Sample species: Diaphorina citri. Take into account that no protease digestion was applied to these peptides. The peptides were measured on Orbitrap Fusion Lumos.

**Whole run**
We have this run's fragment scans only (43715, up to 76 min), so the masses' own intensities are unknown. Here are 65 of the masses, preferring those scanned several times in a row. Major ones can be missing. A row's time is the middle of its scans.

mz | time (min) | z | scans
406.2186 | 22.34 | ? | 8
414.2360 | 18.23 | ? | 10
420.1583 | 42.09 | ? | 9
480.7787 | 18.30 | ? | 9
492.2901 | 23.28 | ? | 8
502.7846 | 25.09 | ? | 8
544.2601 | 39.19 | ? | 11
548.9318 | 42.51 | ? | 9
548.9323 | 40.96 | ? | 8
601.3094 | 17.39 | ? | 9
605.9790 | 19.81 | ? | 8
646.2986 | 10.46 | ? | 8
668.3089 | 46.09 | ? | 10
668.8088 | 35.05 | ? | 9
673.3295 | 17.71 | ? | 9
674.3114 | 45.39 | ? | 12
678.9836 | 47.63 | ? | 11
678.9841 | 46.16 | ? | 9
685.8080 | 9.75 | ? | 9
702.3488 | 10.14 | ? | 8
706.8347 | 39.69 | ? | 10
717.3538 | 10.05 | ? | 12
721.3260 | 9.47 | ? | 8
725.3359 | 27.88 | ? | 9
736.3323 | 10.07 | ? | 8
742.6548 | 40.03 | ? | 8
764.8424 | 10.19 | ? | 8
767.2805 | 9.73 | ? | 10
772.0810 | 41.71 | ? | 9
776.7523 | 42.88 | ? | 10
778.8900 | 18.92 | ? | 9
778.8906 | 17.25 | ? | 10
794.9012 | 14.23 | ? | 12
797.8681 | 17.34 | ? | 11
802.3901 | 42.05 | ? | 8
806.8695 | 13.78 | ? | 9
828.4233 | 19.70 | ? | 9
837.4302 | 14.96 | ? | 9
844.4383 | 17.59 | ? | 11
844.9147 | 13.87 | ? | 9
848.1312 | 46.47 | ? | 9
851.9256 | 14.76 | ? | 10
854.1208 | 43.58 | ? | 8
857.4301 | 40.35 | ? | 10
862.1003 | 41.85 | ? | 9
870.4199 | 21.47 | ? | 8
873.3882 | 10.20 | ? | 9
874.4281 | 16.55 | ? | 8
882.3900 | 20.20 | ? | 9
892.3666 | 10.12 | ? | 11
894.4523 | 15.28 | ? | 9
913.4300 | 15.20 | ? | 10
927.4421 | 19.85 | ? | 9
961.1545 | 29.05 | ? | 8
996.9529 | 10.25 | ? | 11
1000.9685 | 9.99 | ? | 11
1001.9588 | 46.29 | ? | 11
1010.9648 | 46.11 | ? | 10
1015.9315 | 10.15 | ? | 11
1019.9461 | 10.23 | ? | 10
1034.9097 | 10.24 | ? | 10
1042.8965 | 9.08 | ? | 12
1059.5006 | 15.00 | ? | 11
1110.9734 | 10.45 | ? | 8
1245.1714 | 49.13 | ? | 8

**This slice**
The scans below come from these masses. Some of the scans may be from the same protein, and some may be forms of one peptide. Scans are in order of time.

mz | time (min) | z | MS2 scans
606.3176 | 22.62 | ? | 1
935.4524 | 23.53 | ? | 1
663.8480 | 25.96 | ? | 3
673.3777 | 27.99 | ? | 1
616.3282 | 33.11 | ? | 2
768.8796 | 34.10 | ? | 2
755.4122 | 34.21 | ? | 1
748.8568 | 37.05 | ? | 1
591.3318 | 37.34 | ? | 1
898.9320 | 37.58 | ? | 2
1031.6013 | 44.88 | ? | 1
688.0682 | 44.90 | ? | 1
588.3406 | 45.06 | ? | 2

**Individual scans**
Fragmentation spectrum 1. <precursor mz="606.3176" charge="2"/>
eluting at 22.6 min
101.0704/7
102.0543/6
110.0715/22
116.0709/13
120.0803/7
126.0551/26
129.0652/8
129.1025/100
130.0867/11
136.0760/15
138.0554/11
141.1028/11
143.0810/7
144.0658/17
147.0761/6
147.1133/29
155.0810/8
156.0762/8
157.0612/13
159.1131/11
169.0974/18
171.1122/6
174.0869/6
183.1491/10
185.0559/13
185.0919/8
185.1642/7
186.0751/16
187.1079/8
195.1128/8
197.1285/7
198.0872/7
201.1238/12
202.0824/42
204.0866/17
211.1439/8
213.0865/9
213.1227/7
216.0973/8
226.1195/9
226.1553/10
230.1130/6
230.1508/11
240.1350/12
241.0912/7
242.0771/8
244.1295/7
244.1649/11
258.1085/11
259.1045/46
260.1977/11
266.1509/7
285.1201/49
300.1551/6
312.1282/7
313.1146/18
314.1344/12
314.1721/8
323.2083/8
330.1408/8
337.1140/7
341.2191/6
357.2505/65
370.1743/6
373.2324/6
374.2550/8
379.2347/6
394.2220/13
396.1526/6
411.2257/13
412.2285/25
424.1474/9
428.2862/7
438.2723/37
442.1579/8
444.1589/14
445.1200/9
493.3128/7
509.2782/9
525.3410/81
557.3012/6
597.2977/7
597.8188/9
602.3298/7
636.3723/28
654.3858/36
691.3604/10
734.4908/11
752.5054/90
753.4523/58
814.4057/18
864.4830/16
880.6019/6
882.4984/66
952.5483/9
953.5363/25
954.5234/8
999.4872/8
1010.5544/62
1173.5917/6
Top hit: SNGAEVEPAPIK
Certainty: 99%
Fragment matches: 102.0543 -> immonium E, 129.1025 -> y1-H2O+, 130.0867 -> y1-NH3+, 147.1133 -> y1+, 174.0869 -> a2+, 185.0559 -> b2-NH3+, 202.0824 -> b2+, 241.0912 -> b3-H2O+, 242.0771 -> b3-NH3+, 258.1085 -> int. GAE, 259.1045 -> b3+, 260.1977 -> y2+, 266.1509 -> int. PAP, 300.1551 -> int. AEV, 312.1282 -> b4-H2O+, 313.1146 -> b4-NH3+, 330.1408 -> b4+, 357.2505 -> y3+, 379.2347 -> int. PAPI, 428.2862 -> y4+, 442.1579 -> b5-NH3+, 525.3410 -> y5+, 636.3723 -> y6-H2O+, 654.3858 -> y6+, 753.4523 -> y7+, 864.4830 -> y8-H2O+, 882.4984 -> y8+, 953.5363 -> y9+, 1010.5544 -> y10+

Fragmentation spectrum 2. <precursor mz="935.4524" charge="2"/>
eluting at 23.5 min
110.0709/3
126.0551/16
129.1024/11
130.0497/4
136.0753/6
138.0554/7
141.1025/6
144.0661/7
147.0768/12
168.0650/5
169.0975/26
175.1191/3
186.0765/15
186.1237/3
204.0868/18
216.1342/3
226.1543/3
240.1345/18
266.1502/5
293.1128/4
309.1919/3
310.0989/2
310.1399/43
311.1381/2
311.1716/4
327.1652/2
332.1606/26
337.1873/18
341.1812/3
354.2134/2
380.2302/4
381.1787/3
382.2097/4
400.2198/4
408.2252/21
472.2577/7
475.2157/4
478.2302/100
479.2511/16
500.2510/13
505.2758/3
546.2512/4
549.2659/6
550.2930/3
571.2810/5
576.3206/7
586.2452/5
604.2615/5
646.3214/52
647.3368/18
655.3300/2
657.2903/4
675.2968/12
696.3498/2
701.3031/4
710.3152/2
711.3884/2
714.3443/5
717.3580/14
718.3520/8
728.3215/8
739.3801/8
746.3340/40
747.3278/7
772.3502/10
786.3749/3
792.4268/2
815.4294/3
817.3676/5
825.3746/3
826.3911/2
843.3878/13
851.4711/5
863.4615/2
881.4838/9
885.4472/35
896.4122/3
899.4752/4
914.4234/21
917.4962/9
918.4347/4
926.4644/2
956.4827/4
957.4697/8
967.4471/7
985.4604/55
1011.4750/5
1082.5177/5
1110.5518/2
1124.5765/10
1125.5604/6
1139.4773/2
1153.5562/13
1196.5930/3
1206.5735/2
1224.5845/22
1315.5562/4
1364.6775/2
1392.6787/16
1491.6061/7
Top hit: GSDSKEAAPAAPAAPAPAYQ
Certainty: 99%
Fragment matches: 130.0497 -> y1-NH3+, 136.0753 -> immonium Y, 141.1025 -> int. AP-CO, 147.0768 -> y1+, 169.0975 -> int. AP, 216.1342 -> int. SK, 240.1345 -> int. AAP, 266.1502 -> int. PAP, 293.1128 -> y2-NH3+, 310.1399 -> y2+, 311.1716 -> int. AAPA, 332.1606 -> int. PAY, 337.1873 -> int. PAAP, 381.1787 -> y3+, 400.2198 -> int. KEAA, 408.2252 -> int. PAAPA, 475.2157 -> b5+, 478.2302 -> y4+, 500.2510 -> int. PAPAY, 505.2758 -> int. PAAPAP, 549.2659 -> y5+, 586.2452 -> b6-H2O+, 604.2615 -> b6+, 646.3214 -> y6+, 657.2903 -> b7-H2O+, 675.2968 -> b7+, 717.3580 -> y7+, 728.3215 -> b8-H2O+, 746.3340 -> b8+, 825.3746 -> b9-H2O+, 843.3878 -> b9+, 885.4472 -> y9+, 896.4122 -> b10-H2O+, 914.4234 -> b10+, 956.4827 -> y10+, 957.4697 -> a11+, 967.4471 -> b11-H2O+, 985.4604 -> b11+, 1082.5177 -> b12+, 1124.5765 -> y12+, 1125.5604 -> a13+, 1153.5562 -> b13+, 1196.5930 -> a14+, 1206.5735 -> b14-H2O+, 1224.5845 -> b14+, 1364.6775 -> a16+, 1392.6787 -> b16+

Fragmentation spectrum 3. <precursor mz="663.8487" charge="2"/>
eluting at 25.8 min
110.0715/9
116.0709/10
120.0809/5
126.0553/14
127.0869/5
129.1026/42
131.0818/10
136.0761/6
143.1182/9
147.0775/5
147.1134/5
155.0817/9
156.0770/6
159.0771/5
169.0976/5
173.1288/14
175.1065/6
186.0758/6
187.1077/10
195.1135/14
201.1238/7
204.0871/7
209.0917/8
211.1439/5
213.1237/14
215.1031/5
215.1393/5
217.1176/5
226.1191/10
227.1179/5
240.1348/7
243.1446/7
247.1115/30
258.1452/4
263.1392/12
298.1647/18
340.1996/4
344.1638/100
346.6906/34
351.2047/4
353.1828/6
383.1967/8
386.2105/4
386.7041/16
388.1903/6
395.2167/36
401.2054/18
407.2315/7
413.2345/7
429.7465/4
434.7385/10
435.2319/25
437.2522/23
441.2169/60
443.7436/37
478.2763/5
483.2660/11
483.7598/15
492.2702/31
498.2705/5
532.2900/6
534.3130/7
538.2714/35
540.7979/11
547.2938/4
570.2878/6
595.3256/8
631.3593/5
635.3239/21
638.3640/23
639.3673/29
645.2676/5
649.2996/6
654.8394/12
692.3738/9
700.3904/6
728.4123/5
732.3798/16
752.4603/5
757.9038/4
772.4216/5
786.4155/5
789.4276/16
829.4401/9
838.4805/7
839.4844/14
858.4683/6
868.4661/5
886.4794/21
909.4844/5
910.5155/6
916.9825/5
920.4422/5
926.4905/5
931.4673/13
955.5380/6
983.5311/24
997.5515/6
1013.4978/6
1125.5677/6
Top hit: NKTGPPPPPPPPM
Certainty: 99%
Fragment matches: 127.0869 -> int. GP-CO, 131.0818 -> int. TG-CO, 155.0817 -> int. GP, 159.0771 -> int. TG, 195.1135 -> int. PP, 226.1191 -> b2-NH3+, 243.1446 -> b2+, 247.1115 -> y2+, 298.1647 -> b6++, 344.1638 -> y3+, 346.6906 -> b7++, 353.1828 -> int. TGPP, 386.2105 -> b8-H2O++, 386.7041 -> b8-NH3++, 395.2167 -> b8++, 434.7385 -> b9-H2O++, 435.2319 -> b9-NH3++, 441.2169 -> y4+, 443.7436 -> b9++, 483.2660 -> b10-H2O++, 483.7598 -> b10-NH3++, 492.2702 -> b10++, 498.2705 -> b5+, 538.2714 -> y5+, 540.7979 -> b11++, 595.3256 -> b6+, 635.3239 -> y6+, 654.8394 -> precursor-H2O++, 692.3738 -> b7+, 732.3798 -> y7+, 789.4276 -> b8+, 868.4661 -> b9-H2O+, 886.4794 -> b9+, 926.4905 -> y9+, 955.5380 -> a10+, 983.5311 -> b10+

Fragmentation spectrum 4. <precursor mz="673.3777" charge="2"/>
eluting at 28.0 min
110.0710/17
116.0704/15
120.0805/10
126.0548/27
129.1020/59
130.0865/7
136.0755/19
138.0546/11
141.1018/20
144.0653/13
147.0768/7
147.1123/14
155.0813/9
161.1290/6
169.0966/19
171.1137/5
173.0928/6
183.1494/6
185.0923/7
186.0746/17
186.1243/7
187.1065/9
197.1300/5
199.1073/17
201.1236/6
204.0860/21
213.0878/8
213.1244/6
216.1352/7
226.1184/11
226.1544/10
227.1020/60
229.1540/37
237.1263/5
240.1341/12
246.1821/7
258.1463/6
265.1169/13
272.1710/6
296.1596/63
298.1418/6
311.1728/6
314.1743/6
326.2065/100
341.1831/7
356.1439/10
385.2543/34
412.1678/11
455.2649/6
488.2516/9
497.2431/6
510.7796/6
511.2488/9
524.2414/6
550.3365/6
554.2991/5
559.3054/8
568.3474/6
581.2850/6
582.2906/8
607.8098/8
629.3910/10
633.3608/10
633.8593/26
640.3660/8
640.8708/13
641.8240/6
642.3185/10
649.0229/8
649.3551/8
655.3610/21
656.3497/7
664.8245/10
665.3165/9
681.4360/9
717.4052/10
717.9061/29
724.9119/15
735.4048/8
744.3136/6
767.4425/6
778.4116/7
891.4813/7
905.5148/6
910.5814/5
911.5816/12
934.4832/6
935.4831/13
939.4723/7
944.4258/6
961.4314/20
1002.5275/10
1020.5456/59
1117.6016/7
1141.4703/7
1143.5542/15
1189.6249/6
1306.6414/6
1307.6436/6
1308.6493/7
Top hit: [-17.0265]-QKSKILSHDPPL
Certainty: 95%
Fragment matches: 110.0710 -> immonium H, 229.1540 -> y2+, 240.1341 -> b2+, 326.2065 -> y3+, 455.2649 -> b4+, 510.7796 -> b9++, 550.3365 -> b5-H2O+, 559.3054 -> b10++, 568.3474 -> b5+, 665.3165 -> y6+, 681.4360 -> b6+, 778.4116 -> y7+, 891.4813 -> y8+, 905.5148 -> b8+, 1002.5275 -> b9-H2O+, 1020.5456 -> b9+, 1117.6016 -> b10+

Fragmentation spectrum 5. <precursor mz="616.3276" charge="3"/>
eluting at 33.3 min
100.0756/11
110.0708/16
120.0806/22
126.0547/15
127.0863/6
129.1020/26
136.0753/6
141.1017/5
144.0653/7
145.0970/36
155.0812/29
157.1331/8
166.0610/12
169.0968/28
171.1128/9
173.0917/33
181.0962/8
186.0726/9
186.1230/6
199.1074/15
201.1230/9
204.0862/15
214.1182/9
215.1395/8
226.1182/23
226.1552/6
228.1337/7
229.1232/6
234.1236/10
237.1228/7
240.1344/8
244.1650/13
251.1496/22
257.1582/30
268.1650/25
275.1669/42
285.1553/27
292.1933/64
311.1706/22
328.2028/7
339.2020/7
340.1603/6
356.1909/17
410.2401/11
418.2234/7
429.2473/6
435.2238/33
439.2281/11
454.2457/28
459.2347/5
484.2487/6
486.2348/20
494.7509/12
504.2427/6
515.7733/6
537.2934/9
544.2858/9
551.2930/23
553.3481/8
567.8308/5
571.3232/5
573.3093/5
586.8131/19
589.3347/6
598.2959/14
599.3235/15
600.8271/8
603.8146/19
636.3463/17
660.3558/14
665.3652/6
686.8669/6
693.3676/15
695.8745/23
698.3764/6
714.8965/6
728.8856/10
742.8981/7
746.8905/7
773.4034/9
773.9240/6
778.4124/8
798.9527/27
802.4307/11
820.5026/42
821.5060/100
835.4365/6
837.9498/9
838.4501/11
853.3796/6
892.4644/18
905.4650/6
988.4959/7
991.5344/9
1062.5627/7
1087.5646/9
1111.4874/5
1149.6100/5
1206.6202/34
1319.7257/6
Top hit: ATAGGVAIGSAVGHTIGHAVT
Certainty: 99%
Fragment matches: 110.0708 -> immonium H, 145.0970 -> a2+, 155.0812 -> b2-H2O+, 173.0917 -> b2+, 201.1230 -> y2-H2O+, 214.1182 -> y4++, 226.1182 -> b3-H2O+, 228.1337 -> int. GVA, 285.1553 -> int. AGGV, 340.1603 -> b5-H2O+, 418.2234 -> y8++, 439.2281 -> b6-H2O+, 484.2487 -> y5+, 603.8146 -> y13++, 660.3558 -> y14++, 686.8669 -> y15-H2O++, 695.8745 -> y15++, 698.3764 -> b9+, 773.9240 -> y17++, 802.4307 -> y18++, 835.4365 -> y8+, 837.9498 -> y19++, 838.4501 -> b11-H2O+, 892.4644 -> y9+, 991.5344 -> y10+, 1062.5627 -> y11+, 1149.6100 -> b14+, 1206.6202 -> y13+

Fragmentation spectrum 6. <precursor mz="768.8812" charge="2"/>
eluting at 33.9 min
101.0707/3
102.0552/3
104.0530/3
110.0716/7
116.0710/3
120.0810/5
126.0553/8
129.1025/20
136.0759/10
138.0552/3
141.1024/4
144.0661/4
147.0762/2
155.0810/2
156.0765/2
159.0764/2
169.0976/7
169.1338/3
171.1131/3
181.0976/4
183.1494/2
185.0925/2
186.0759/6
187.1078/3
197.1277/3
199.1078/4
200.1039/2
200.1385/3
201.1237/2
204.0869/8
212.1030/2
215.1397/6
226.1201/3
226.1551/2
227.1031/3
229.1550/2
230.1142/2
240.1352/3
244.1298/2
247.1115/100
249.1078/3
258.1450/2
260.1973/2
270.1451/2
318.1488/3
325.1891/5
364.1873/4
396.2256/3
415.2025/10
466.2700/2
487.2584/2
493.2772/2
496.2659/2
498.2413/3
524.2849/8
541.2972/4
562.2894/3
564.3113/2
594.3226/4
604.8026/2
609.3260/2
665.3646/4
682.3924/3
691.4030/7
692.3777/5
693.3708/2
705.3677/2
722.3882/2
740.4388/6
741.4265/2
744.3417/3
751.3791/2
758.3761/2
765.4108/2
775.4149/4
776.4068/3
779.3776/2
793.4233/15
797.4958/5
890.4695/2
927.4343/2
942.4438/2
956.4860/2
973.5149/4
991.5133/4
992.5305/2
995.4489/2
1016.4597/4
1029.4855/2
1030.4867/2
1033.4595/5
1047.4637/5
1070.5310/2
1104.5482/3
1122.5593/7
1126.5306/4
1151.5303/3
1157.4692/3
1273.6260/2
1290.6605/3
Top hit: TPAPVQAQPTMPAPM
Certainty: 99%
Fragment matches: 101.0707 -> immonium Q, 104.0530 -> immonium M, 141.1024 -> int. PA-CO, 169.0976 -> int. PA, 169.1338 -> int. PV-CO, 171.1131 -> a2+, 181.0976 -> b2-H2O+, 197.1277 -> int. PV, 199.1078 -> b2+, 200.1039 -> int. QA, 226.1201 -> int. QP, 247.1115 -> y2+, 270.1451 -> b3+, 318.1488 -> y3+, 325.1891 -> int. PVQ, 396.2256 -> int. APVQ, 415.2025 -> y4+, 466.2700 -> b5+, 493.2772 -> int. PAPVQ, 498.2413 -> int. PTMPA, 524.2849 -> int. PVQAQ, 564.3113 -> int. PAPVQA, 594.3226 -> b6+, 665.3646 -> b7+, 744.3417 -> y7+, 775.4149 -> b8-H2O+, 776.4068 -> b8-NH3+, 793.4233 -> b8+, 890.4695 -> b9+, 973.5149 -> b10-H2O+, 991.5133 -> b10+, 1104.5482 -> b11-H2O+, 1122.5593 -> b11+, 1273.6260 -> b13-NH3+, 1290.6605 -> b13+

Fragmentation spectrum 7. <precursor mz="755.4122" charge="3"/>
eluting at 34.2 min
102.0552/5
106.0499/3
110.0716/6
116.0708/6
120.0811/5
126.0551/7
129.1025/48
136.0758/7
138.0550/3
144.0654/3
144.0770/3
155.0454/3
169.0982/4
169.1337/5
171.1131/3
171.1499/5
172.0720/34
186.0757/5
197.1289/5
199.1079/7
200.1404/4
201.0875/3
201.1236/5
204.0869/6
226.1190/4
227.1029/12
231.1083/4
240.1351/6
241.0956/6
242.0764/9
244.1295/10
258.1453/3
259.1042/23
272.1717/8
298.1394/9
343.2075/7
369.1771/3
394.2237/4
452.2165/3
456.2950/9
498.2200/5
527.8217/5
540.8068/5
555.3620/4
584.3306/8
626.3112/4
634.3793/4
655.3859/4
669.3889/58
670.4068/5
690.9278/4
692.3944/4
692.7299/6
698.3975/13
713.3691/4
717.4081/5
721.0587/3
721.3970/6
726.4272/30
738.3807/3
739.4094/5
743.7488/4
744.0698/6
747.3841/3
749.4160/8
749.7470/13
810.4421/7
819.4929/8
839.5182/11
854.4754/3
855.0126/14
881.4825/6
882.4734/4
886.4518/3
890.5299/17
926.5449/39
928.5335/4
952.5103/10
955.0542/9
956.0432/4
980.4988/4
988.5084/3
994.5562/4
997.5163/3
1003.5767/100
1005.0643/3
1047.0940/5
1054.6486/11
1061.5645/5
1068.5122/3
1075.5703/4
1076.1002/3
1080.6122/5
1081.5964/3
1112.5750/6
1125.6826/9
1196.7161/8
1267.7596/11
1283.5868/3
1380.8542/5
Top hit: NGSPEAAEKLAAAKSIGNVLAPR
Certainty: 90%
Fragment matches: 102.0552 -> immonium E, 144.0770 -> a2+, 155.0454 -> b2-NH3+, 169.0982 -> int. AP, 171.1131 -> int. IG, 172.0720 -> b2+, 199.1079 -> int. PE-CO, 200.1404 -> int. AK, 201.0875 -> int. EA, 201.1236 -> int. SI, 227.1029 -> int. PE, 231.1083 -> a3+, 240.1351 -> int. EK-H2O, 241.0956 -> b3-H2O+, 242.0764 -> b3-NH3+, 258.1453 -> int. EK, 259.1042 -> b3+, 272.1717 -> y2+, 298.1394 -> int. PEA, 343.2075 -> y3+, 369.1771 -> int. PEAA, 456.2950 -> y4+, 498.2200 -> int. PEAAE, 527.8217 -> y10++, 555.3620 -> y5+, 634.3793 -> y13++, 669.3889 -> y20+++, 690.9278 -> y14++, 698.3975 -> y21+++, 713.3691 -> b15++, 717.4081 -> y22+++, 726.4272 -> y7+, 749.4160 -> precursor-H2O+++, 749.7470 -> precursor-NH3+++, 819.4929 -> y16++, 839.5182 -> y8+, 855.0126 -> y17++, 890.5299 -> y18++, 926.5449 -> y9+, 952.5103 -> b20-H2O++, 955.0542 -> y19++, 994.5562 -> y20-H2O++, 1003.5767 -> y20++, 1047.0940 -> y21++, 1054.6486 -> y10+, 1125.6826 -> y11+, 1196.7161 -> y12+, 1267.7596 -> y13+, 1380.8542 -> y14+

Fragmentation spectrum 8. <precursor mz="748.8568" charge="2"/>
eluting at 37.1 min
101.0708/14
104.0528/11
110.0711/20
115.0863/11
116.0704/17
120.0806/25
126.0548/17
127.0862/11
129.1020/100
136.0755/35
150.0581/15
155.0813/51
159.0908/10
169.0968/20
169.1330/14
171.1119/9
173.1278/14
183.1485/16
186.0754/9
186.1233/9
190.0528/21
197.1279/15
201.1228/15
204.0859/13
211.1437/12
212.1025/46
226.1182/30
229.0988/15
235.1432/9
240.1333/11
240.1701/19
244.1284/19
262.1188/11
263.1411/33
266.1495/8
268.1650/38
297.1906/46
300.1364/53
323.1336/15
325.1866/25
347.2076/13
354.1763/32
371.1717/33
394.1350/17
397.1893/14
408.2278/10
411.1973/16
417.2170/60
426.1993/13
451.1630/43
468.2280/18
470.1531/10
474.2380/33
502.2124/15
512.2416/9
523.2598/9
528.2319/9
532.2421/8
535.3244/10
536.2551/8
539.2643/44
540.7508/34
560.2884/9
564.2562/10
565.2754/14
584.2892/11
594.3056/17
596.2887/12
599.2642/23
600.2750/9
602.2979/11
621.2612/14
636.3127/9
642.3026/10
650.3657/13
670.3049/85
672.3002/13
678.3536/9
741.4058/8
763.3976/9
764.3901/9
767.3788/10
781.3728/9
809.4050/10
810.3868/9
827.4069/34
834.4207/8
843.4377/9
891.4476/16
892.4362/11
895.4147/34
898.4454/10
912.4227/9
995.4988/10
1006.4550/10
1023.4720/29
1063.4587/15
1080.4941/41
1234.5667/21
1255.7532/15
Top hit: MPAPMAAPQQGPGLM
Certainty: 99%
Fragment matches: 101.0708 -> immonium Q, 104.0528 -> immonium M, 150.0581 -> y1+, 212.1025 -> int. GPG, 229.0988 -> b2+, 240.1333 -> int. AAP, 263.1411 -> y2+, 266.1495 -> int. PAP, 268.1650 -> int. PGL, 300.1364 -> b3+, 325.1866 -> int. GPGL, 354.1763 -> int. PQQ, 371.1717 -> int. APMA, 397.1893 -> b4+, 411.1973 -> int. PQQG, 417.2170 -> y4+, 468.2280 -> int. PAPMA, 474.2380 -> y5+, 528.2319 -> b5+, 539.2643 -> int. PAPMAA, 565.2754 -> int. PQQGPG, 596.2887 -> int. PMAAPQ, 599.2642 -> b6+, 602.2979 -> y6+, 670.3049 -> b7+, 810.3868 -> y8-NH3+, 827.4069 -> y8+, 895.4147 -> b9+, 898.4454 -> y9+, 1006.4550 -> b10-NH3+, 1023.4720 -> b10+, 1063.4587 -> b11-NH3+, 1080.4941 -> b11+, 1234.5667 -> b13+

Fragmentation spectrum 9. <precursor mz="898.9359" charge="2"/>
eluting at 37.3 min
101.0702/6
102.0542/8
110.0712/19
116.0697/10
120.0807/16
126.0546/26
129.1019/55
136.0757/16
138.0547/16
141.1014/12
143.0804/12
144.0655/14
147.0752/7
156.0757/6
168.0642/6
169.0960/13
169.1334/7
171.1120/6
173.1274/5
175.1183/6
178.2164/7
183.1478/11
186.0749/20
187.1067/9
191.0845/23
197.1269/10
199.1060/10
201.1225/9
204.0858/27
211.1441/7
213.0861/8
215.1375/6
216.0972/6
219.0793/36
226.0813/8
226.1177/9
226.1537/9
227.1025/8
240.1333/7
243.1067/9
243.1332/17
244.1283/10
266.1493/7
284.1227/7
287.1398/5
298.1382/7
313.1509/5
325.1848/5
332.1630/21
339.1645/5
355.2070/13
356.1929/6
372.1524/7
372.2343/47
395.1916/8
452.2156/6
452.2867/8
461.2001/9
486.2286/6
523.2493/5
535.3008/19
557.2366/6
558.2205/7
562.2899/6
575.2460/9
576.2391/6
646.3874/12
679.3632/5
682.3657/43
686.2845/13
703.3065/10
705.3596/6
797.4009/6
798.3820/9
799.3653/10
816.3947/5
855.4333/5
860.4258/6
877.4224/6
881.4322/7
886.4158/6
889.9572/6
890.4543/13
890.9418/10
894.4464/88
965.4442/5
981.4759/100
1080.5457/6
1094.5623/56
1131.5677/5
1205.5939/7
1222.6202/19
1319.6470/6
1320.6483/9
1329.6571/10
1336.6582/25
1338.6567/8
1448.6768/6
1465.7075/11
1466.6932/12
Top hit: SMLENQLSPDFYPTR-[-0.9840]
Certainty: 99%
Fragment matches: 101.0702 -> immonium Q, 102.0542 -> immonium E, 120.0807 -> immonium F, 136.0757 -> immonium Y, 171.1120 -> int. PT-CO, 173.1274 -> int. LS-CO, 191.0845 -> a2+, 199.1060 -> int. PT, 201.1225 -> int. LS, 213.0861 -> int. PD, 215.1375 -> int. LE-CO, 219.0793 -> b2+, 243.1067 -> int. NQ, 243.1332 -> int. LE, 332.1630 -> b3+, 355.2070 -> y3-NH3+, 356.1929 -> int. NQL, 372.1524 -> int. ENQ, 372.2343 -> y3+, 461.2001 -> b4+, 535.3008 -> y4+, 557.2366 -> b5-H2O+, 558.2205 -> b5-NH3+, 575.2460 -> b5+, 682.3657 -> y5+, 686.2845 -> b6-NH3+, 703.3065 -> b6+, 797.4009 -> y6+, 798.3820 -> b7-H2O+, 799.3653 -> b7-NH3+, 816.3947 -> b7+, 877.4224 -> y7-NH3+, 894.4464 -> y7+, 981.4759 -> y8+, 1094.5623 -> y9+, 1205.5939 -> y10-NH3+, 1222.6202 -> y10+, 1319.6470 -> y11-NH3+, 1320.6483 -> y11-NH3+ iso1, 1336.6582 -> y11+, 1448.6768 -> y12-NH3+, 1465.7075 -> y12+

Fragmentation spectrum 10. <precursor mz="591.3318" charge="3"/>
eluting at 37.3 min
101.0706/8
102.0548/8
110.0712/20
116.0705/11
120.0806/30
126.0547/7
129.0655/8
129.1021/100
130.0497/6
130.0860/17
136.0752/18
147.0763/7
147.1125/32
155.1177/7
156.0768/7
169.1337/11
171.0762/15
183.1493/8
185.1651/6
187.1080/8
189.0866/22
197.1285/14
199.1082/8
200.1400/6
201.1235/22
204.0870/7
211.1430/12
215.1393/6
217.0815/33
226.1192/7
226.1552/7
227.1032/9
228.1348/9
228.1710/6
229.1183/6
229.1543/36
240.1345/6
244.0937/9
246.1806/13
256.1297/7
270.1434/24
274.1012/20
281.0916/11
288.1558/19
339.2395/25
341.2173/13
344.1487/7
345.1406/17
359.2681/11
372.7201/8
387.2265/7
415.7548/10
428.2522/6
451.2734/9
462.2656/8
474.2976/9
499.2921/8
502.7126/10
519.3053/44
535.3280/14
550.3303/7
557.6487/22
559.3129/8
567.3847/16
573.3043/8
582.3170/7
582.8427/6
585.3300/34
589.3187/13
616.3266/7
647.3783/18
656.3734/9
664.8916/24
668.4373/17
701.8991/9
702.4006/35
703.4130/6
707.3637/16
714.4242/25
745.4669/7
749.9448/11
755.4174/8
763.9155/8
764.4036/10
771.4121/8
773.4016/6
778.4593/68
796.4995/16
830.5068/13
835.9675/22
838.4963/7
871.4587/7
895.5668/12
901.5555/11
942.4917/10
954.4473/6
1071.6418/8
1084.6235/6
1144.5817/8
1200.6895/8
Top hit: TDGAVKEGLAKIDDLVK
Certainty: 99%
Fragment matches: 102.0548 -> immonium E, 129.1021 -> y1-H2O+, 130.0860 -> y1-NH3+, 147.1125 -> y1+, 189.0866 -> a2+, 217.0815 -> b2+, 228.1348 -> int. GAV, 228.1710 -> y2-H2O+, 229.1543 -> y2-NH3+, 244.0937 -> int. DGA, 246.1806 -> y2+, 274.1012 -> b3+, 345.1406 -> b4+, 359.2681 -> y3+, 415.7548 -> y7++, 428.2522 -> int. AVKE, 451.2734 -> y8++, 474.2976 -> y4+, 499.2921 -> y9-NH3++, 519.3053 -> y15+++, 557.6487 -> y16+++, 585.3300 -> precursor-H2O+++, 589.3187 -> y5+, 656.3734 -> y12-NH3++, 664.8916 -> y12++, 702.4006 -> y6+, 707.3637 -> b14++, 714.4242 -> y13++, 749.9448 -> y14++, 763.9155 -> b15++, 778.4593 -> y15++, 830.5068 -> y7+, 835.9675 -> y16++, 871.4587 -> b9+, 942.4917 -> b10+, 1071.6418 -> y10+, 1200.6895 -> y11+

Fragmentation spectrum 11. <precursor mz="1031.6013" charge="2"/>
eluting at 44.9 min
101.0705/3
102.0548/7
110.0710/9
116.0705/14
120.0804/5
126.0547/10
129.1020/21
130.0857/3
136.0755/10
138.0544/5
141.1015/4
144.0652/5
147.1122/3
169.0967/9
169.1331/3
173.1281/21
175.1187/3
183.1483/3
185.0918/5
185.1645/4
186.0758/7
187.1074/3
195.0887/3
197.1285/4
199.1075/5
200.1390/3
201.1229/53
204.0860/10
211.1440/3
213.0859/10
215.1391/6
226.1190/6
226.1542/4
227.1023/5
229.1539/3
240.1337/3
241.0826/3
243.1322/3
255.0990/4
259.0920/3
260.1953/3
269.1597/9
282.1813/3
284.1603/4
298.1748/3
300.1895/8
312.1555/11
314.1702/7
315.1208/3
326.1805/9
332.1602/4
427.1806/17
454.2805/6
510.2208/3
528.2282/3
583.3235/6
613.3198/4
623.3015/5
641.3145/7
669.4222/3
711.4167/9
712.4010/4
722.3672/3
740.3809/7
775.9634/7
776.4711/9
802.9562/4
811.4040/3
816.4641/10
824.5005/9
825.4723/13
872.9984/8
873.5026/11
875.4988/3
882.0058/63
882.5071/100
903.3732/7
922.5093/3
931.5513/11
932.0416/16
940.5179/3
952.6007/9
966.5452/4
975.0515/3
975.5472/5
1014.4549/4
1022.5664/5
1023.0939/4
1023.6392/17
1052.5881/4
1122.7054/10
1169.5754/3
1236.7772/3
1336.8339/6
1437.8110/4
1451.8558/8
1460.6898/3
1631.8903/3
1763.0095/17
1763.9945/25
Top hit: SIVPDVDTLVAKLKEKGHI
Certainty: 99%
Fragment matches: 102.0548 -> immonium E, 110.0710 -> immonium H, 173.1281 -> a2+, 201.1229 -> b2+, 269.1597 -> y2+, 282.1813 -> b3-H2O+, 300.1895 -> b3+, 312.1555 -> int. VPD, 326.1805 -> y3+, 427.1806 -> int. PDVD, 454.2805 -> y4+, 528.2282 -> int. PDVDT, 583.3235 -> y5+, 641.3145 -> int. PDVDTL, 711.4167 -> y6+, 775.9634 -> y14++, 776.4711 -> y14++ iso1, 824.5005 -> y7+, 872.9984 -> y16-H2O++, 873.5026 -> y16-NH3++, 882.0058 -> y16++, 882.5071 -> y16++ iso1, 931.5513 -> y17++, 952.6007 -> y8+, 1023.0939 -> precursor-NH3++, 1023.6392 -> y9+, 1122.7054 -> y10+, 1336.8339 -> y12+, 1451.8558 -> y13+, 1763.0095 -> y16+

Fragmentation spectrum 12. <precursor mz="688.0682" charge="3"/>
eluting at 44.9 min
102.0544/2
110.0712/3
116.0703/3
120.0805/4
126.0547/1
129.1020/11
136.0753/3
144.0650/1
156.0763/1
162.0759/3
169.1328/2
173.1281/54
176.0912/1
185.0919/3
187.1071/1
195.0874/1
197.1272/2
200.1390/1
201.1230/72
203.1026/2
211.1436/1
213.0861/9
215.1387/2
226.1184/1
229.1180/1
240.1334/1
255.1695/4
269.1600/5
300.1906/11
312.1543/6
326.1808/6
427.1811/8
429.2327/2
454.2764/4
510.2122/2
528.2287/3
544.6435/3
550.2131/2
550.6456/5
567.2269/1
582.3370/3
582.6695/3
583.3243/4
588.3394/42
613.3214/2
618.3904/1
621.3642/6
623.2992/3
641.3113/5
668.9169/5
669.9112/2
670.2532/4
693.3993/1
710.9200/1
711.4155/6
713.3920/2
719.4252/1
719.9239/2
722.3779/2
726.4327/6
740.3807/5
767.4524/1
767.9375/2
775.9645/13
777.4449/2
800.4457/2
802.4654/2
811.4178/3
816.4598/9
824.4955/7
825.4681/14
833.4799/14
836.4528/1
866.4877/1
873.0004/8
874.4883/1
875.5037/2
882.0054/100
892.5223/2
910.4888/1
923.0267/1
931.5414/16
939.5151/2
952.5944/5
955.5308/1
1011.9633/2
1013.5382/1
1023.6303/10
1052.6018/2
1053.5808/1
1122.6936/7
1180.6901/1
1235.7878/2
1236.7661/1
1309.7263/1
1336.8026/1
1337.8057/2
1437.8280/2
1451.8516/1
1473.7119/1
The same neutral mass as scan 11, in a different charge state and at about the same time. The peaks in common include that scan's y7+, y8+, y9+, y10+, y13+, y14++, y16++ and y17++.
Top hit: SIVPDVDTLVAKLKEKGHI
Certainty: 99%
Fragment matches: 102.0544 -> immonium E, 110.0712 -> immonium H, 169.1328 -> int. VP-CO, 173.1281 -> a2+, 185.0919 -> int. PD-CO, 195.0874 -> int. GH, 197.1272 -> int. VP, 200.1390 -> int. AK, 201.1230 -> b2+, 213.0861 -> int. PD, 215.1387 -> int. TL, 269.1600 -> y2+, 300.1906 -> b3+, 312.1543 -> int. VPD, 326.1808 -> y3+, 427.1811 -> int. PDVD, 429.2327 -> int. VDTL, 454.2764 -> y4+, 528.2287 -> int. PDVDT, 583.3243 -> y5+, 588.3394 -> y16+++, 618.3904 -> y11++, 621.3642 -> y17+++, 641.3113 -> int. PDVDTL, 668.9169 -> y12++, 693.3993 -> y6-H2O+, 711.4155 -> y6+, 726.4327 -> y13++, 767.4524 -> y14-NH3++, 775.9645 -> y14++, 824.4955 -> y7+, 833.4799 -> y15++, 873.0004 -> y16-H2O++, 882.0054 -> y16++, 923.0267 -> y17-NH3++, 931.5414 -> y17++, 952.5944 -> y8+, 1023.6303 -> y9+, 1122.6936 -> y10+, 1235.7878 -> y11+, 1451.8516 -> y13+

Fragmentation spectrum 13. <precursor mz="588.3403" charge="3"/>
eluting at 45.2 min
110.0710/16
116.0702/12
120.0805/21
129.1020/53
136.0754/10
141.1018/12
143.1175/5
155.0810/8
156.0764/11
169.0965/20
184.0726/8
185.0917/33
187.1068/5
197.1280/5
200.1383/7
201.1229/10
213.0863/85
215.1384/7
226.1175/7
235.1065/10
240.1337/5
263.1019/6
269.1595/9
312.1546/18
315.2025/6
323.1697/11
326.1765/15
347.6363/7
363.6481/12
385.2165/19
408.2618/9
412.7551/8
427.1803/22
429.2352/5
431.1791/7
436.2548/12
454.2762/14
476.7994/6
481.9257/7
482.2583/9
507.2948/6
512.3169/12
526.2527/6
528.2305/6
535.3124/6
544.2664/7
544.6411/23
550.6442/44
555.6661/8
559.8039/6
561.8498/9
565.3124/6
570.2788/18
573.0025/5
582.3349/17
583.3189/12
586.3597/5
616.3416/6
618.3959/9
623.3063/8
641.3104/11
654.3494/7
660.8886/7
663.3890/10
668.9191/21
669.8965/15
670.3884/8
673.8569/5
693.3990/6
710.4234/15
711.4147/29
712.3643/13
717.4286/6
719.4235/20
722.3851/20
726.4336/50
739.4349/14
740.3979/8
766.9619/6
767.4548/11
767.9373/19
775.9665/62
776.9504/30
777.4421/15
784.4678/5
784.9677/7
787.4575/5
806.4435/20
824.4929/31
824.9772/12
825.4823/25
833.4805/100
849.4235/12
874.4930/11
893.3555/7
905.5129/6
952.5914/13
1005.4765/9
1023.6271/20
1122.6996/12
Against scan 12, this peptide measures about 299.18 Da lighter. Recurring here: that scan's y8+, y9+, y10+, y11++, y12++, y13++, y14++ and y15++.
Top hit: PDVDTLVAKLKEKGHI
Certainty: 99%
Fragment matches: 110.0710 -> immonium H, 185.0917 -> a2+, 197.1280 -> int. TL-H2O, 200.1383 -> int. AK, 213.0863 -> b2+, 215.1384 -> int. TL, 269.1595 -> y2+, 312.1546 -> b3+, 326.1765 -> y3+, 412.7551 -> y7++, 427.1803 -> b4+, 429.2352 -> int. VDTL, 431.1791 -> int. DVDT, 454.2762 -> y4+, 476.7994 -> y8++, 512.3169 -> y9++, 528.2305 -> b5+, 561.8498 -> y10++, 565.3124 -> y5-H2O+, 582.3349 -> precursor-H2O+++, 583.3189 -> y5+, 618.3959 -> y11++, 623.3063 -> b6-H2O+, 641.3104 -> b6+, 668.9191 -> y12++, 693.3990 -> y6-H2O+, 710.4234 -> b13-H2O++, 711.4147 -> y6+, 717.4286 -> y13-H2O++, 719.4235 -> b13++, 726.4336 -> y13++, 766.9619 -> y14-H2O++, 767.4548 -> y14-NH3++, 775.9665 -> y14++, 824.4929 -> y7+, 824.9772 -> y15-NH3++, 833.4805 -> y15++, 952.5914 -> y8+, 1023.6271 -> y9+, 1122.6996 -> y10+

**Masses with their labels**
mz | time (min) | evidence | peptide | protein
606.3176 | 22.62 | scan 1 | SNGAEVEPAPIK | Uncharacterized protein LOC113466820 (A0A3Q0IPV5)
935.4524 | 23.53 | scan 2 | GSDSKEAAPAAPAAPAPAYQ | Coiled-coil-helix-coiled-coil-helix domain-containing protein 10, mitochondrial isoform X2 (A0A3Q0JBJ3)
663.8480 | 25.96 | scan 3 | NKTGPPPPPPPPM | Uncharacterized protein LOC113466820 (A0A3Q0IPV5)
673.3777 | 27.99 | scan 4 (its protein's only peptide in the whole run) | [-17.0265]-QKSKILSHDPPL | Farnesyl pyrophosphate synthase (A0A3Q0IYI5) (rests on one peptide)
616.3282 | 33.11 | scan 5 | ATAGGVAIGSAVGHTIGHAVT | Coiled-coil-helix-coiled-coil-helix domain-containing protein 10, mitochondrial isoform X2 (A0A3Q0JBJ3)
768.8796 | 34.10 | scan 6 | TPAPVQAQPTMPAPM | Coiled-coil-helix-coiled-coil-helix domain-containing protein 10, mitochondrial isoform X2 (A0A3Q0JBJ3)
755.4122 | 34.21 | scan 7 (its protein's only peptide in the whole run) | NGSPEAAEKLAAAKSIGNVLAPR | Bromodomain-containing protein DDB_G0280777-like (A0A3Q0JDI8) (rests on one peptide)
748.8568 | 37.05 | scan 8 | MPAPMAAPQQGPGLM | Coiled-coil-helix-coiled-coil-helix domain-containing protein 10, mitochondrial isoform X2 (A0A3Q0JBJ3)
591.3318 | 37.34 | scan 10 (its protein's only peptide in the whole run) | TDGAVKEGLAKIDDLVK | Uncharacterized protein LOC103514623 (A0A3Q0J9F2) (rests on one peptide)
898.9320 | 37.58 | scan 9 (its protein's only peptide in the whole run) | SMLENQLSPDFYPTR-[-0.9840] | Neuropeptide NTL (A0A2U9PFR7) (rests on one peptide)
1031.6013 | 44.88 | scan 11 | SIVPDVDTLVAKLKEKGHI | Electron transfer flavoprotein subunit beta (A0A1S4EMQ4)
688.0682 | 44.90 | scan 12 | SIVPDVDTLVAKLKEKGHI | Electron transfer flavoprotein subunit beta (A0A1S4EMQ4)
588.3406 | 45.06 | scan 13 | PDVDTLVAKLKEKGHI | Electron transfer flavoprotein subunit beta (A0A1S4EMQ4)

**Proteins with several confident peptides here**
- Scans 1 and 3: 2 peptides of Uncharacterized protein LOC113466820 (LOC113466820, A0A3Q0IPV5). These scans cover residues 37-48 and 118-130 of its 302 residues.
- Scans 2, 5, 6 and 8: 4 peptides of Coiled-coil-helix-coiled-coil-helix domain-containing protein 10, mitochondrial isoform X2 (LOC103518194, A0A3Q0JBJ3). These scans cover residues 30-54, 59-79 and 84-103 of its 153 residues.
- Scans 11, 12 and 13: 2 peptides of Electron transfer flavoprotein subunit beta (LOC103518880, A0A1S4EMQ4). These scans cover residues 85-103 of its 103 residues.